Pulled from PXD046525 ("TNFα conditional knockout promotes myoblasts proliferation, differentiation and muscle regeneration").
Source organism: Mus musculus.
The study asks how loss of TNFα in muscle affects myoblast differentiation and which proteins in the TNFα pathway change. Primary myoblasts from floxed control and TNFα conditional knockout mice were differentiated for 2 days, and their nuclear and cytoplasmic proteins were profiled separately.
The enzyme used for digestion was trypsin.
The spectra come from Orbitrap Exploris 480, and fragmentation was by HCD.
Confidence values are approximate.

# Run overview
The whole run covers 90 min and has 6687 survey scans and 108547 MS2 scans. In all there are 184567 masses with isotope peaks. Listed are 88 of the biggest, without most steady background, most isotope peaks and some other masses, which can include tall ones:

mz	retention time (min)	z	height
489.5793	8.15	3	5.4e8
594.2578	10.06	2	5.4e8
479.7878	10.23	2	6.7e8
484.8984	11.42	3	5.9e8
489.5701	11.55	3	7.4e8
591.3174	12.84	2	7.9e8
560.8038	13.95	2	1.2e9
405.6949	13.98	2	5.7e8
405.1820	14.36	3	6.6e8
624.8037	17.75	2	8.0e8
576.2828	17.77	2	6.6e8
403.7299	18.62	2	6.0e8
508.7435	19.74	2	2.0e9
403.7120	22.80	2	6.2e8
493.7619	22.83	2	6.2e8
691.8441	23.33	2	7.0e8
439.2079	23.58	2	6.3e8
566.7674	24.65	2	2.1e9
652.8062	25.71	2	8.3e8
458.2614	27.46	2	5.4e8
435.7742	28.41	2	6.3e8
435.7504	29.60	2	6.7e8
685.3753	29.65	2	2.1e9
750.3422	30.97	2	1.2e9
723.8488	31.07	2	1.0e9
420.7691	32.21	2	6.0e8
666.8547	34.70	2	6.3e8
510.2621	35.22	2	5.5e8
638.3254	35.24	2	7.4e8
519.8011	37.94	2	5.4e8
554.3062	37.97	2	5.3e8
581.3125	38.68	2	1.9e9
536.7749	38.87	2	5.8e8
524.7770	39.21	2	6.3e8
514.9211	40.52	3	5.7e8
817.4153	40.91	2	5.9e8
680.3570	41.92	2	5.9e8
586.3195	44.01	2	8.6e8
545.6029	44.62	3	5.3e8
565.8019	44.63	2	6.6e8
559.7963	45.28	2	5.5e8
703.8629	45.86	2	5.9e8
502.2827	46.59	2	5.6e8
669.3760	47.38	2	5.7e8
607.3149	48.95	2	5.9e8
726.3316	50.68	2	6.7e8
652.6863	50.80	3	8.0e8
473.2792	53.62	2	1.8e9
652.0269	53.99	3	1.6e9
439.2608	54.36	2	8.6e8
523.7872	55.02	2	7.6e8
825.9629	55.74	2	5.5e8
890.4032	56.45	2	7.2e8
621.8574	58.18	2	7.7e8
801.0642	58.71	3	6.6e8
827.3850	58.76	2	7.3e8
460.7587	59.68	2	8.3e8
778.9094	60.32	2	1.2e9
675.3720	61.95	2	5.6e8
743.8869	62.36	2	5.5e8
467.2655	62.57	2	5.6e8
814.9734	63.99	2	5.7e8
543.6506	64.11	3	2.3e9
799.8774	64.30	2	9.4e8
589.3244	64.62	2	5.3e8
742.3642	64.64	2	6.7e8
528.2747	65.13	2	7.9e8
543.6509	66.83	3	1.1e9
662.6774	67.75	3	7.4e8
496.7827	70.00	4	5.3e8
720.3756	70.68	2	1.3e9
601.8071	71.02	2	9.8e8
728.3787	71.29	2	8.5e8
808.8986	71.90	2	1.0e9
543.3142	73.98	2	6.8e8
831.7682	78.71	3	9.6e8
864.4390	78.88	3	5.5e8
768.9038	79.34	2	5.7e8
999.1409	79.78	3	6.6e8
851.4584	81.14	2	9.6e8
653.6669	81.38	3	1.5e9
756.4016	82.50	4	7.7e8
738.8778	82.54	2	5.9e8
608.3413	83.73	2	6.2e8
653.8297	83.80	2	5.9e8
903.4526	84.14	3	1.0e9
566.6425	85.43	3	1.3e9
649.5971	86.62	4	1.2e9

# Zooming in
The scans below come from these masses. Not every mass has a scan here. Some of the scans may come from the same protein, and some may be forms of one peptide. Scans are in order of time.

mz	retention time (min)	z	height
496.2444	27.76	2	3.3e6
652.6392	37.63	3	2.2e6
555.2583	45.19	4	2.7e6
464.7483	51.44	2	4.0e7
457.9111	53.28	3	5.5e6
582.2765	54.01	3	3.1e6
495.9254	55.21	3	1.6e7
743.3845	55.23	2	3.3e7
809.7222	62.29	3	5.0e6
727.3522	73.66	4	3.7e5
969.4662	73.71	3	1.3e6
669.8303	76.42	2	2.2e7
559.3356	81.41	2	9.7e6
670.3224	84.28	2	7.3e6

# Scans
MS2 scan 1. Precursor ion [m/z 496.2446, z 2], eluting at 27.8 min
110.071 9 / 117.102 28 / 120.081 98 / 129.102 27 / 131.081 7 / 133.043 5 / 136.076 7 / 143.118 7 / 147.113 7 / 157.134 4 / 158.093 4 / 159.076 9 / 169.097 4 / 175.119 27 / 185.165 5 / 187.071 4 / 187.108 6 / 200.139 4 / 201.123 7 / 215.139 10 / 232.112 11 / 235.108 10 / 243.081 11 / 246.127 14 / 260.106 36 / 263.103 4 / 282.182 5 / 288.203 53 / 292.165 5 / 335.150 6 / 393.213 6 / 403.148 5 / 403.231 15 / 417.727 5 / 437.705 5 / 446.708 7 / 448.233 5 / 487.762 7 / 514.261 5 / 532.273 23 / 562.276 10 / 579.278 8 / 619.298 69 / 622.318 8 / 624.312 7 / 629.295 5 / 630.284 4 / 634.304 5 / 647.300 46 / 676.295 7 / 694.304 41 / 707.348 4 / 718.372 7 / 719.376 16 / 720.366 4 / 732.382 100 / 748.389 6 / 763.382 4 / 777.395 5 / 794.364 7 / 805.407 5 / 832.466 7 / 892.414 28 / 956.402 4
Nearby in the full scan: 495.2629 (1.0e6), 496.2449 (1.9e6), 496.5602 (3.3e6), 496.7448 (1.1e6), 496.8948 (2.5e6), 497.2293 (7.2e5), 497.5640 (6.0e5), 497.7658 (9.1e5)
Peak annotations: imm(C(cam)) (133.043), y1-NH3 (158.093), y1 (175.119), a2 (232.112), b2 (260.106), y2 (335.150), y7(2+) (446.708), y3 (448.233), y4 (562.276), y5 (619.298), y6 (732.382), y7 (892.414)
Peptide candidates:
* VC[Carbamidomethyl]LGNIC[Carbamidomethyl]R (near certain, 99%)
From: Low molecular weight phosphotyrosine protein phosphatase (Acp1, Q9D358)

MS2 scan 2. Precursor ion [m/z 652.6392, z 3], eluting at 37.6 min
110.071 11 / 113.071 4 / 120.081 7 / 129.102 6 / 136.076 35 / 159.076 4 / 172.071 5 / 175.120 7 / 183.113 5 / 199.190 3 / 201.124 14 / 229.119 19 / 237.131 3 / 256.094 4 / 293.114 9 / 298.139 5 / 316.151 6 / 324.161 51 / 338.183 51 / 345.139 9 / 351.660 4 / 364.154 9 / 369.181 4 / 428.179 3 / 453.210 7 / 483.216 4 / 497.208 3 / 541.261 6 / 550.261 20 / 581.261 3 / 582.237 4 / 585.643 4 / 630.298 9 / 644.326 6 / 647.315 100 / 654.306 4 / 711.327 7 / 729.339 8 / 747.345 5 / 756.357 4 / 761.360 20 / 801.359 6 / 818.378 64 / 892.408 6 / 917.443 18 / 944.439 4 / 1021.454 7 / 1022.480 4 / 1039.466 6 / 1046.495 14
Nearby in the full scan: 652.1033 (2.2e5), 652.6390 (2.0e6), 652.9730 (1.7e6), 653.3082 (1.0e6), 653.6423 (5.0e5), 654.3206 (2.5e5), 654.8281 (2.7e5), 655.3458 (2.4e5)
Peak annotations: imm(Y) (136.076), int. SA (159.076), int. GN (172.071), y1 (175.120), a2 (201.124), b2 (229.119), int. YE (293.114), b3-H2O (298.139), b3 (316.151), y5(2+) (324.161), y2 (338.183), int. DSAA (345.139), b4-H2O (369.181), y3 (453.210), b6-H2O (541.261), y4 (550.261), y5 (647.315), b8-H2O (729.339), b8 (747.345), y6 (761.360), y7-NH3 (801.359), y7 (818.378), b9-H2O (892.408), y8 (917.443), b10-H2O (1021.454), b10 (1039.466), y9 (1046.495)
Peptide candidates:
* IDSAATSTYEVGNPPDYR (near certain, 99%)
From: Low molecular weight phosphotyrosine protein phosphatase (Acp1, Q9D358)

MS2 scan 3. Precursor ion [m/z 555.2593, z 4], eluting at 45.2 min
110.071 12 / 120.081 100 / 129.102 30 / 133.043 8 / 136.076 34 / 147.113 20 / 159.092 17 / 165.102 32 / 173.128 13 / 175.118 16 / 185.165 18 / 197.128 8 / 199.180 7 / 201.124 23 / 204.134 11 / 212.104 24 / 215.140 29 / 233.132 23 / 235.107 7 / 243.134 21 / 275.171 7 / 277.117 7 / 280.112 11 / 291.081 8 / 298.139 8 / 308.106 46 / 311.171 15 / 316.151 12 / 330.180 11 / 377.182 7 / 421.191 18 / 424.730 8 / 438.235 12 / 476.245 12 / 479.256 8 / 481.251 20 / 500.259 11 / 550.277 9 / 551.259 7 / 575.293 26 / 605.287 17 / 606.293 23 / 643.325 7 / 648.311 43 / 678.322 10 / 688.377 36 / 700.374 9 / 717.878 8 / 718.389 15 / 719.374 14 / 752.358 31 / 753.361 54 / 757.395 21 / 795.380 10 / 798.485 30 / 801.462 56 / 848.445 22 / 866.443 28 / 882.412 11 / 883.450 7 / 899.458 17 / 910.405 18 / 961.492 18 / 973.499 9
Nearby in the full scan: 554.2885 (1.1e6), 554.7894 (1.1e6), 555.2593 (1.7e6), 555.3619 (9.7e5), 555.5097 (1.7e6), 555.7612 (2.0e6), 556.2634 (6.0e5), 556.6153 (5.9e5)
Peak annotations: imm(H) (110.071), a1 (133.043), imm(W) (159.092), y1 (175.118), y4 (500.259), y10(2+) (550.277), y11(2+) (643.325), y6 (700.374), y7 (757.395), b15(2+) (910.405)
Peptide candidates:
* C[Carbamidomethyl]QKIC[Carbamidomethyl]DQWDNLGSLTHSR (very likely, 90%)
From: Alpha-actinin-4 (Actn4, P57780)

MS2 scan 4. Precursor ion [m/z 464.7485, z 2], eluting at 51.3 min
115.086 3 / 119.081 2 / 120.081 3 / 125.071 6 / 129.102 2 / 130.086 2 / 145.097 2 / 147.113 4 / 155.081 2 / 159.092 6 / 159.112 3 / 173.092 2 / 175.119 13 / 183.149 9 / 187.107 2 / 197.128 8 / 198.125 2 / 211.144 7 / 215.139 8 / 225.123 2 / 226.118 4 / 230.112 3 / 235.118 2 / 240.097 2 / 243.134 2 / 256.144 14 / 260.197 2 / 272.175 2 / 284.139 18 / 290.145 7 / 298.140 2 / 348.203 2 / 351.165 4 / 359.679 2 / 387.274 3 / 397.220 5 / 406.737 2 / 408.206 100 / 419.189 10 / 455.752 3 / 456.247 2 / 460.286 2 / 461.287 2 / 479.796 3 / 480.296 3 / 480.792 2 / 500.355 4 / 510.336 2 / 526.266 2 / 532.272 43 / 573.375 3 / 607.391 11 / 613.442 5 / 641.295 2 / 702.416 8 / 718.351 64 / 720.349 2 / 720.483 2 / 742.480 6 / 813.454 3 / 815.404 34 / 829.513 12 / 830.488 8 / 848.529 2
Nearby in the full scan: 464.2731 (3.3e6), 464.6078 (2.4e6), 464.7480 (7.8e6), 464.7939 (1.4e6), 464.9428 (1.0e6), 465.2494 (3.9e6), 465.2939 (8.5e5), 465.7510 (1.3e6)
Peak annotations: imm(W) (159.092), y1 (175.119), a2 (183.149), b2 (211.144), int. LE-CO (215.139), int. LE-H2O (225.123), int. LE (243.134), int. PW-CO (256.144), int. PW (284.139), y2 (290.145), y5-NH3(2+) (351.165), y5(2+) (359.679), b3 (397.220), y6(2+) (408.206), y3 (419.189), int. PWLE (526.266), y4 (532.272), int. PWLED (641.295), y5 (718.351), y6 (815.404)
Peptide candidates:
* IPWLEDR (near certain, 99%)
From: Alpha-actinin-4 (Actn4, P57780)

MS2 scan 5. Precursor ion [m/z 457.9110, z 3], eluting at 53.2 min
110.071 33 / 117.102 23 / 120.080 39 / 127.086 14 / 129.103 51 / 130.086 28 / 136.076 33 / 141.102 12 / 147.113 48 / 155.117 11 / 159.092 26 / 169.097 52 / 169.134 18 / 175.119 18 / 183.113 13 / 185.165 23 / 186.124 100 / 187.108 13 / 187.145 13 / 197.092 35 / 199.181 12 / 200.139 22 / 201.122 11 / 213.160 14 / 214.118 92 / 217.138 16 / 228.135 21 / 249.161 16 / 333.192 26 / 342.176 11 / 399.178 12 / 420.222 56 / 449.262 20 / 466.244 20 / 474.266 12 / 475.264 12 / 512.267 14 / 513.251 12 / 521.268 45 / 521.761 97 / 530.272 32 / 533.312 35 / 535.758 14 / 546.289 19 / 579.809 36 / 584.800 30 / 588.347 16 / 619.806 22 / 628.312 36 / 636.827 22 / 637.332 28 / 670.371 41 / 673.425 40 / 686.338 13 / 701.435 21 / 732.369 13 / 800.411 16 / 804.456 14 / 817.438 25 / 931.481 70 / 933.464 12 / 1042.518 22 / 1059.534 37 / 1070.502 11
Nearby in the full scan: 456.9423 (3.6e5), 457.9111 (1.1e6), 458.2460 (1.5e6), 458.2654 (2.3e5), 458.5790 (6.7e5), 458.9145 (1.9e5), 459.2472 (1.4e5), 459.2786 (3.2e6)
Peak annotations: imm(H) (110.071), imm(F) (120.080), y1-H2O (129.103), y1-NH3 (130.086), y1 (147.113), imm(W) (159.092), int. IS-H2O (183.113), a2 (186.124), b2-NH3 (197.092), int. VQ-CO (200.139), int. IS (201.122), b2 (214.118), int. VQ (228.135), y2 (333.192), int. NVQ (342.176), int. NFH (399.178), y3 (420.222), y7(2+) (466.244), y8-H2O(2+) (521.268), y8-NH3(2+) (521.761), y8(2+) (530.272), y4 (533.312), y9(2+) (579.809), y10-NH3(2+) (628.312), y10(2+) (636.827), y10(2+) M+1 (637.332), y5 (670.371), y6-NH3 (800.411), y6 (817.438), y7 (931.481), y8-NH3 (1042.518), y8 (1059.534)
Peptide candidates:
* VNVQNFHISWK (near certain, 99%)
From: Alpha-actinin-4 (Actn4, P57780)

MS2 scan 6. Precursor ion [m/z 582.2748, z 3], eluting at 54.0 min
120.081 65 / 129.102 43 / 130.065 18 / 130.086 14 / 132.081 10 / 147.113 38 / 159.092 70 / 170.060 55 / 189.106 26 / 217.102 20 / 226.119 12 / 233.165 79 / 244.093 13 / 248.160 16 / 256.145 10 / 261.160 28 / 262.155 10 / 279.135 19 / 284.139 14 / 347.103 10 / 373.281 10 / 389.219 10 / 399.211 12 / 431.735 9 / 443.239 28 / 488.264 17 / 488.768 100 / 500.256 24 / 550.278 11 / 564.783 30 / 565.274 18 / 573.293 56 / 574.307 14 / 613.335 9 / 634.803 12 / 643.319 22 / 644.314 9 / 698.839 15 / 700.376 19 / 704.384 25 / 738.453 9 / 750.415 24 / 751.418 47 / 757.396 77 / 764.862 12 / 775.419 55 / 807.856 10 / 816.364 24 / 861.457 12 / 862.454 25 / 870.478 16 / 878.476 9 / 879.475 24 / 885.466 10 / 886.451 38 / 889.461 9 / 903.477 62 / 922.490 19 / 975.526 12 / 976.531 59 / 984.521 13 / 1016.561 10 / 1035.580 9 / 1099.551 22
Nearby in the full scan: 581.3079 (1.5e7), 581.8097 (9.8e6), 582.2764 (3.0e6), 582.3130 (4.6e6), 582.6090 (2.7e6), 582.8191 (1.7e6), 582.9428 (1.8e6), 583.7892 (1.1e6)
Against scan 3, this peptide measures about 473.21 Da lighter. The peaks in common include that scan's y4, y6, y7, y10(2+) and y11(2+).
Peak annotations: imm(W) (159.092), a2 (189.106), b2 (217.102), y2 (262.155), int. CDQ (347.103), y3 (399.211), y4 (500.256), y10(2+) (550.278), y5 (613.335), y11-NH3(2+) (634.803), y11(2+) (643.319), y12-NH3(2+) (698.839), y6 (700.376), y7 (757.396), y13(2+) (764.862), y14-NH3(2+) (807.856), y14(2+) (816.364), y8 (870.478), y9 (984.521), y10 (1099.551)
Peptide candidates:
* ICDQWDNLGSLTHSR (near certain, 99%)
From: Alpha-actinin-4 (Actn4, P57780)

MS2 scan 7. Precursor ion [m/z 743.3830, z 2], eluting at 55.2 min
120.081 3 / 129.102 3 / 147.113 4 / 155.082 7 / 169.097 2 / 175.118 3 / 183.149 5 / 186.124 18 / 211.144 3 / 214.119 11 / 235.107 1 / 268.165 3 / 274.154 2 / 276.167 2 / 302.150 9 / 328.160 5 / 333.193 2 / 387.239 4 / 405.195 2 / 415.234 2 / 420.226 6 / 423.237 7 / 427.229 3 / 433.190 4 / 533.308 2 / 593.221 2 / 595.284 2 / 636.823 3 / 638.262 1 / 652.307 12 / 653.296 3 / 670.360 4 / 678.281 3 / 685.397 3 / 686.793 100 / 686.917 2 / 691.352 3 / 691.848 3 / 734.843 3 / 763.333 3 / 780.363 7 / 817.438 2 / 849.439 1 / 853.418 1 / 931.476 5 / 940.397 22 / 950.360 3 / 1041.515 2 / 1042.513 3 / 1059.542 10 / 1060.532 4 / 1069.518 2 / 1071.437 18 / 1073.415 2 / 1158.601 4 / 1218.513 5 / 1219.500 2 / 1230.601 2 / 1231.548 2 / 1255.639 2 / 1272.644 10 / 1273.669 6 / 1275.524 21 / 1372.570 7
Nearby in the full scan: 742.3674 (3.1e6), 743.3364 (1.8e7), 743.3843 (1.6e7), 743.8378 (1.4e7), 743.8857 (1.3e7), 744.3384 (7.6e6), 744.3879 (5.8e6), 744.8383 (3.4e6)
Compared with scan 5, this peptide measures about 114.04 Da heavier. The peaks in common include that scan's y2, y3, y4, y5, y6, y7, y8 and y10(2+). Shifted by that mass: that scan's b2 to 328.160 (b3 here).
Peak annotations: imm(F) (120.081), y1-H2O (129.102), y1 (147.113), a2 (186.124), b2 (214.119), b3 (328.160), y2 (333.193), y3 (420.226), b4 (427.229), y4 (533.308), y10(2+) (636.823), b6-NH3 (652.307), y5 (670.360), y6 (817.438), y7 (931.476), y8-H2O (1041.515), y8-NH3 (1042.513), y8 (1059.542), y9 (1158.601), y10-NH3 (1255.639), y10 (1272.644)
Peptide candidates:
* NVNVQNFHISWK (near certain, 99%)
From: Alpha-actinin-4 (Actn4, P57780)

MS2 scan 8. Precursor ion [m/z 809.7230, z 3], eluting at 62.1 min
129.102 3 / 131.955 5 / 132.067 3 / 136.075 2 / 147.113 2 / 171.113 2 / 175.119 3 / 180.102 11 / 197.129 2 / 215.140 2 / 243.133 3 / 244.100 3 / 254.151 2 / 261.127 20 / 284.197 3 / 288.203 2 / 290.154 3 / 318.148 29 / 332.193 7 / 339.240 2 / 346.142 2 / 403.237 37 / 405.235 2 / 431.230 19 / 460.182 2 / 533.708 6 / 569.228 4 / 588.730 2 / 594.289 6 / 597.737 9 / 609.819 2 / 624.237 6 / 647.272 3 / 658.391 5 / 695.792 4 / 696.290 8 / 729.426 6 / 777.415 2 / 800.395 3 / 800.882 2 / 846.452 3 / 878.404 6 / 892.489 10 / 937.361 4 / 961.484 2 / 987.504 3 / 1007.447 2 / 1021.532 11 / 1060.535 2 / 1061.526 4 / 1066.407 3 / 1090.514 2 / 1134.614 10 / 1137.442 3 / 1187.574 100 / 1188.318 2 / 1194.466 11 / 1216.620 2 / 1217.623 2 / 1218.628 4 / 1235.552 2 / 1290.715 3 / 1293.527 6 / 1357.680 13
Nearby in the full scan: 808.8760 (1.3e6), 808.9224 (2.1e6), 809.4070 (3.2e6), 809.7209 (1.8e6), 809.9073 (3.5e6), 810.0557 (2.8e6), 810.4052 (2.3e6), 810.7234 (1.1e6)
Peak annotations: y1-H2O (129.102), imm(Y) (136.075), y1 (147.113), y3 (332.193), b8-H2O(2+) (460.182), b9(2+) (533.708), b10(2+) (569.228), b11-H2O(2+) (588.730), b11(2+) (597.737), b5 (624.237), b12(2+) (647.272), y6 (658.391), y7 (729.426), y8 (892.489), b8 (937.361), y9 (1021.532), b9 (1066.407), y10 (1134.614), b10 (1137.442), b11 (1194.466), y12 (1290.715), b12 (1293.527)
Peptide candidates:
* NHQEDPSEEAGVLEYANLVGQK (near certain, 99%)
From: Arginyl-tRNA--protein transferase 1 (Ate1, Q9Z2A5)
Probable co-eluting peptide: IM[Oxidation]GIPEDEQMGLLR, charge 2, m/z 809.41; its peaks: y1 (175.119), b2 (261.127), y2 (288.203), b3 (318.148), b4 (431.230), y7 (846.452), y9 (1090.514), y10 (1187.574), y12 (1357.680)

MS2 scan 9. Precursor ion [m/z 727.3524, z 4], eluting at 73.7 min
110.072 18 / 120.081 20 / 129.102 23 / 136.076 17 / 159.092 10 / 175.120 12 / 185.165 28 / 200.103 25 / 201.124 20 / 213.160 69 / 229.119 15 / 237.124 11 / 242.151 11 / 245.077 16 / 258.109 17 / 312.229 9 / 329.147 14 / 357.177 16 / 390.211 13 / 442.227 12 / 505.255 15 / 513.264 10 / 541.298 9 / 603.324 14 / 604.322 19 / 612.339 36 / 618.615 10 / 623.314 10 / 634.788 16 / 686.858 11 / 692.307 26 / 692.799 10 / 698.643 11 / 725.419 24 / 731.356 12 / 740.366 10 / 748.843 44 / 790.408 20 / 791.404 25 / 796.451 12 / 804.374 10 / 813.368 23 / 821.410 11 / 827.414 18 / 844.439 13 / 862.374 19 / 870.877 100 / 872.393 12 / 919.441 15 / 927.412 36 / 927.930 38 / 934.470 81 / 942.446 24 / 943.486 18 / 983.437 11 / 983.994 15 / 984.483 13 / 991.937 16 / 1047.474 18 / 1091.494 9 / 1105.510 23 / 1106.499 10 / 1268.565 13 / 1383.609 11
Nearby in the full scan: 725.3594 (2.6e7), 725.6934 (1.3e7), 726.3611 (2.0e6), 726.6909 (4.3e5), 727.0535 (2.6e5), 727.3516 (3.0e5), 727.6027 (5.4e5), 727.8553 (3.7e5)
Peak annotations: imm(H) (110.072), imm(Y) (136.076), y1 (175.120), int. AQ (200.103), a2 (201.124), b2 (229.119), int. QI (242.151), int. N[Deamidated]E (245.077), int. EQ (258.109), int. AQE (329.147), b3 (357.177), y3 (390.211), b5 (541.298), y5 (603.324), b6 (612.339), y15(3+) (618.615), y10(2+) (634.788), y11(2+) (692.307), b7 (725.419), y12(2+) (748.843), b8 (796.451), y13-H2O(2+) (804.374), y13(2+) (813.368), y7 (827.414), y14-NH3(2+) (862.374), y14(2+) (870.877), y15(2+) (927.412), y8 (942.446), y16-NH3(2+) (983.437), y16(2+) (991.937), y17-NH3(2+) (1047.474), y18(2+) (1091.494), y9 (1105.510), y10 (1268.565), y11 (1383.609)
Peptide candidates:
* VEQIAAIAQELN[Deamidated]ELDYYDSHNVNTR (near certain, 99%)
From: Alpha-actinin-4 (Actn4, P57780)

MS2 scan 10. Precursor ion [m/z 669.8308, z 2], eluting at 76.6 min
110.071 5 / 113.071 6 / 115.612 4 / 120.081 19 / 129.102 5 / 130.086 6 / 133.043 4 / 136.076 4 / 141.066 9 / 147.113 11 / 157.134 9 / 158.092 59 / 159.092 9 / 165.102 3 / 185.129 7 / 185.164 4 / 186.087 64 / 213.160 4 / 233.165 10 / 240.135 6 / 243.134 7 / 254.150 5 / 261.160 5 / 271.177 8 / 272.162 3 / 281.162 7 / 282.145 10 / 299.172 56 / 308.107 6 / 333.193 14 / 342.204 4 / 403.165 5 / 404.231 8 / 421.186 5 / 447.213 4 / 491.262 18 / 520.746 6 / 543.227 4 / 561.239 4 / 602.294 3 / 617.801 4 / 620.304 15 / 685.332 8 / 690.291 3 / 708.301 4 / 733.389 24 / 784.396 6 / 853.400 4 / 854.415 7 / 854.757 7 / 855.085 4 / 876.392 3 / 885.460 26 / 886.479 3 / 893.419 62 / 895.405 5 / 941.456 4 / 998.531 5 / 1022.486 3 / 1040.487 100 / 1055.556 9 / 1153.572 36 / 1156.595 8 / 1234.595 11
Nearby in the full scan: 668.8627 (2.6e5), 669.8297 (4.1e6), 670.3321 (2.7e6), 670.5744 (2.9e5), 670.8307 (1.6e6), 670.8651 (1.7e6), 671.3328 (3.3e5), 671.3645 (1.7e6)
Peak annotations: imm(F) (120.081), y1-H2O (129.102), y1-NH3 (130.086), imm(C(cam)) (133.043), y1 (147.113), int. AL-CO (157.134), a2 (158.092), imm(W) (159.092), int. AL (185.129), b2 (186.087), int. LF-CO (233.165), int. LF (261.160), a3 (271.177), b3-H2O (281.162), b3-NH3 (282.145), b3 (299.172), int. FC[Carbamidomethyl] (308.107), y2 (333.193), y3 (404.231), y7(2+) (447.213), y8(2+) (520.746), y5-H2O (602.294), y5 (620.304), y6 (733.389), y7-NH3 (876.392), y7 (893.419), y8-H2O (1022.486), y8 (1040.487), y9 (1153.572)
Peptide candidates:
* NALFC[Carbamidomethyl]LDTAWK (near certain, 99%)
From: Alpha-2-macroglobulin-P (A2m, Q6GQT1)

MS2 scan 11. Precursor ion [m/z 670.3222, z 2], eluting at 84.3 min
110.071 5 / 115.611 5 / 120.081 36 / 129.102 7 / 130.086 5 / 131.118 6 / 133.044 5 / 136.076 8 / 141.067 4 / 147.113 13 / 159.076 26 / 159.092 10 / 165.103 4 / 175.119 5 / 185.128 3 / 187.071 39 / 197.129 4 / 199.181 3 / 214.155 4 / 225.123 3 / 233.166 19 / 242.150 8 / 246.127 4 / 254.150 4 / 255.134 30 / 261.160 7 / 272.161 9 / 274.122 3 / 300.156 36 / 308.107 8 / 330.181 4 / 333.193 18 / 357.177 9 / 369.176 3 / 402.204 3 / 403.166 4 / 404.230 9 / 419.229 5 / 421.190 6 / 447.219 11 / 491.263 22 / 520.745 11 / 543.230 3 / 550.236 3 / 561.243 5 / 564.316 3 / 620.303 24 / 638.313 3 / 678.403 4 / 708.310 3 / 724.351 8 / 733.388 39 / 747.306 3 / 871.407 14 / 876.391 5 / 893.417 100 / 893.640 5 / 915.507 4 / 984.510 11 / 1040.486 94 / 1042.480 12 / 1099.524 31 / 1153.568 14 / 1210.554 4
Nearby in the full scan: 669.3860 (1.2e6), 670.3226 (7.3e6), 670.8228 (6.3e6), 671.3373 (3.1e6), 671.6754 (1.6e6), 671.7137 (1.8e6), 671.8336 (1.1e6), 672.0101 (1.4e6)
Compared with scan 10, this peptide measures about 0.98 Da heavier. Recurring here: scan 10's y2, y3, y5, y6, y7, y8, y8(2+) and y9. Shifted by that mass: scan 10's b2 to 187.071, b3 to 300.156.
Peak annotations: imm(F) (120.081), y1-H2O (129.102), y1-NH3 (130.086), imm(C(cam)) (133.044), y1 (147.113), a2 (159.076), imm(W) (159.092), int. AL (185.128), b2 (187.071), int. LF-CO (233.166), int. C[Carbamidomethyl]L-CO (246.127), int. LF (261.160), a3 (272.161), int. C[Carbamidomethyl]L (274.122), b3 (300.156), int. FC[Carbamidomethyl] (308.107), y2 (333.193), y3 (404.230), a4 (419.229), int. LFC[Carbamidomethyl] (421.190), b4 (447.219), y8(2+) (520.745), y5 (620.303), y6 (733.388), y7-NH3 (876.391), y7 (893.417), y8 (1040.486), y9 (1153.568)
Peptide candidates:
* N[Deamidated]ALFC[Carbamidomethyl]LDTAWK (near certain, 98%)
From: Alpha-2-macroglobulin-P (A2m, Q6GQT1)

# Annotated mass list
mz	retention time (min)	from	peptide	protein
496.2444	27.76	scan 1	VC[Carbamidomethyl]LGNIC[Carbamidomethyl]R	Acp1
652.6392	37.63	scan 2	IDSAATSTYEVGNPPDYR	Acp1
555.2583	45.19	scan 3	C[Carbamidomethyl]QKIC[Carbamidomethyl]DQWDNLGSLTHSR	Actn4
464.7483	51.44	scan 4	IPWLEDR	Actn4
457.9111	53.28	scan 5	VNVQNFHISWK	Actn4
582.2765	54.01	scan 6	ICDQWDNLGSLTHSR	Actn4
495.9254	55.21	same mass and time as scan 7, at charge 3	NVNVQNFHISWK	Actn4
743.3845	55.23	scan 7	NVNVQNFHISWK	Actn4
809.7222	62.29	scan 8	NHQEDPSEEAGVLEYANLVGQK	Ate1
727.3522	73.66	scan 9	VEQIAAIAQELN[Deamidated]ELDYYDSHNVNTR	Actn4
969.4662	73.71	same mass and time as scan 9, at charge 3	VEQIAAIAQELN[Deamidated]ELDYYDSHNVNTR	Actn4
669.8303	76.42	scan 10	NALFC[Carbamidomethyl]LDTAWK	A2m
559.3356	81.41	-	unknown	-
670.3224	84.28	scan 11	N[Deamidated]ALFC[Carbamidomethyl]LDTAWK	A2m

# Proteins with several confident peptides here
- Scans 1 and 2: 2 peptides of Low molecular weight phosphotyrosine protein phosphatase (Acp1, Q9D358). These scans cover residues 12-19 and 42-59 of its 158 residues.
- Scans 3, 4, 5, 6, 7 and 9: 6 peptides of Alpha-actinin-4 (Actn4, P57780). These scans cover residues 183-194, 314-320 and 471-513 of its 912 residues.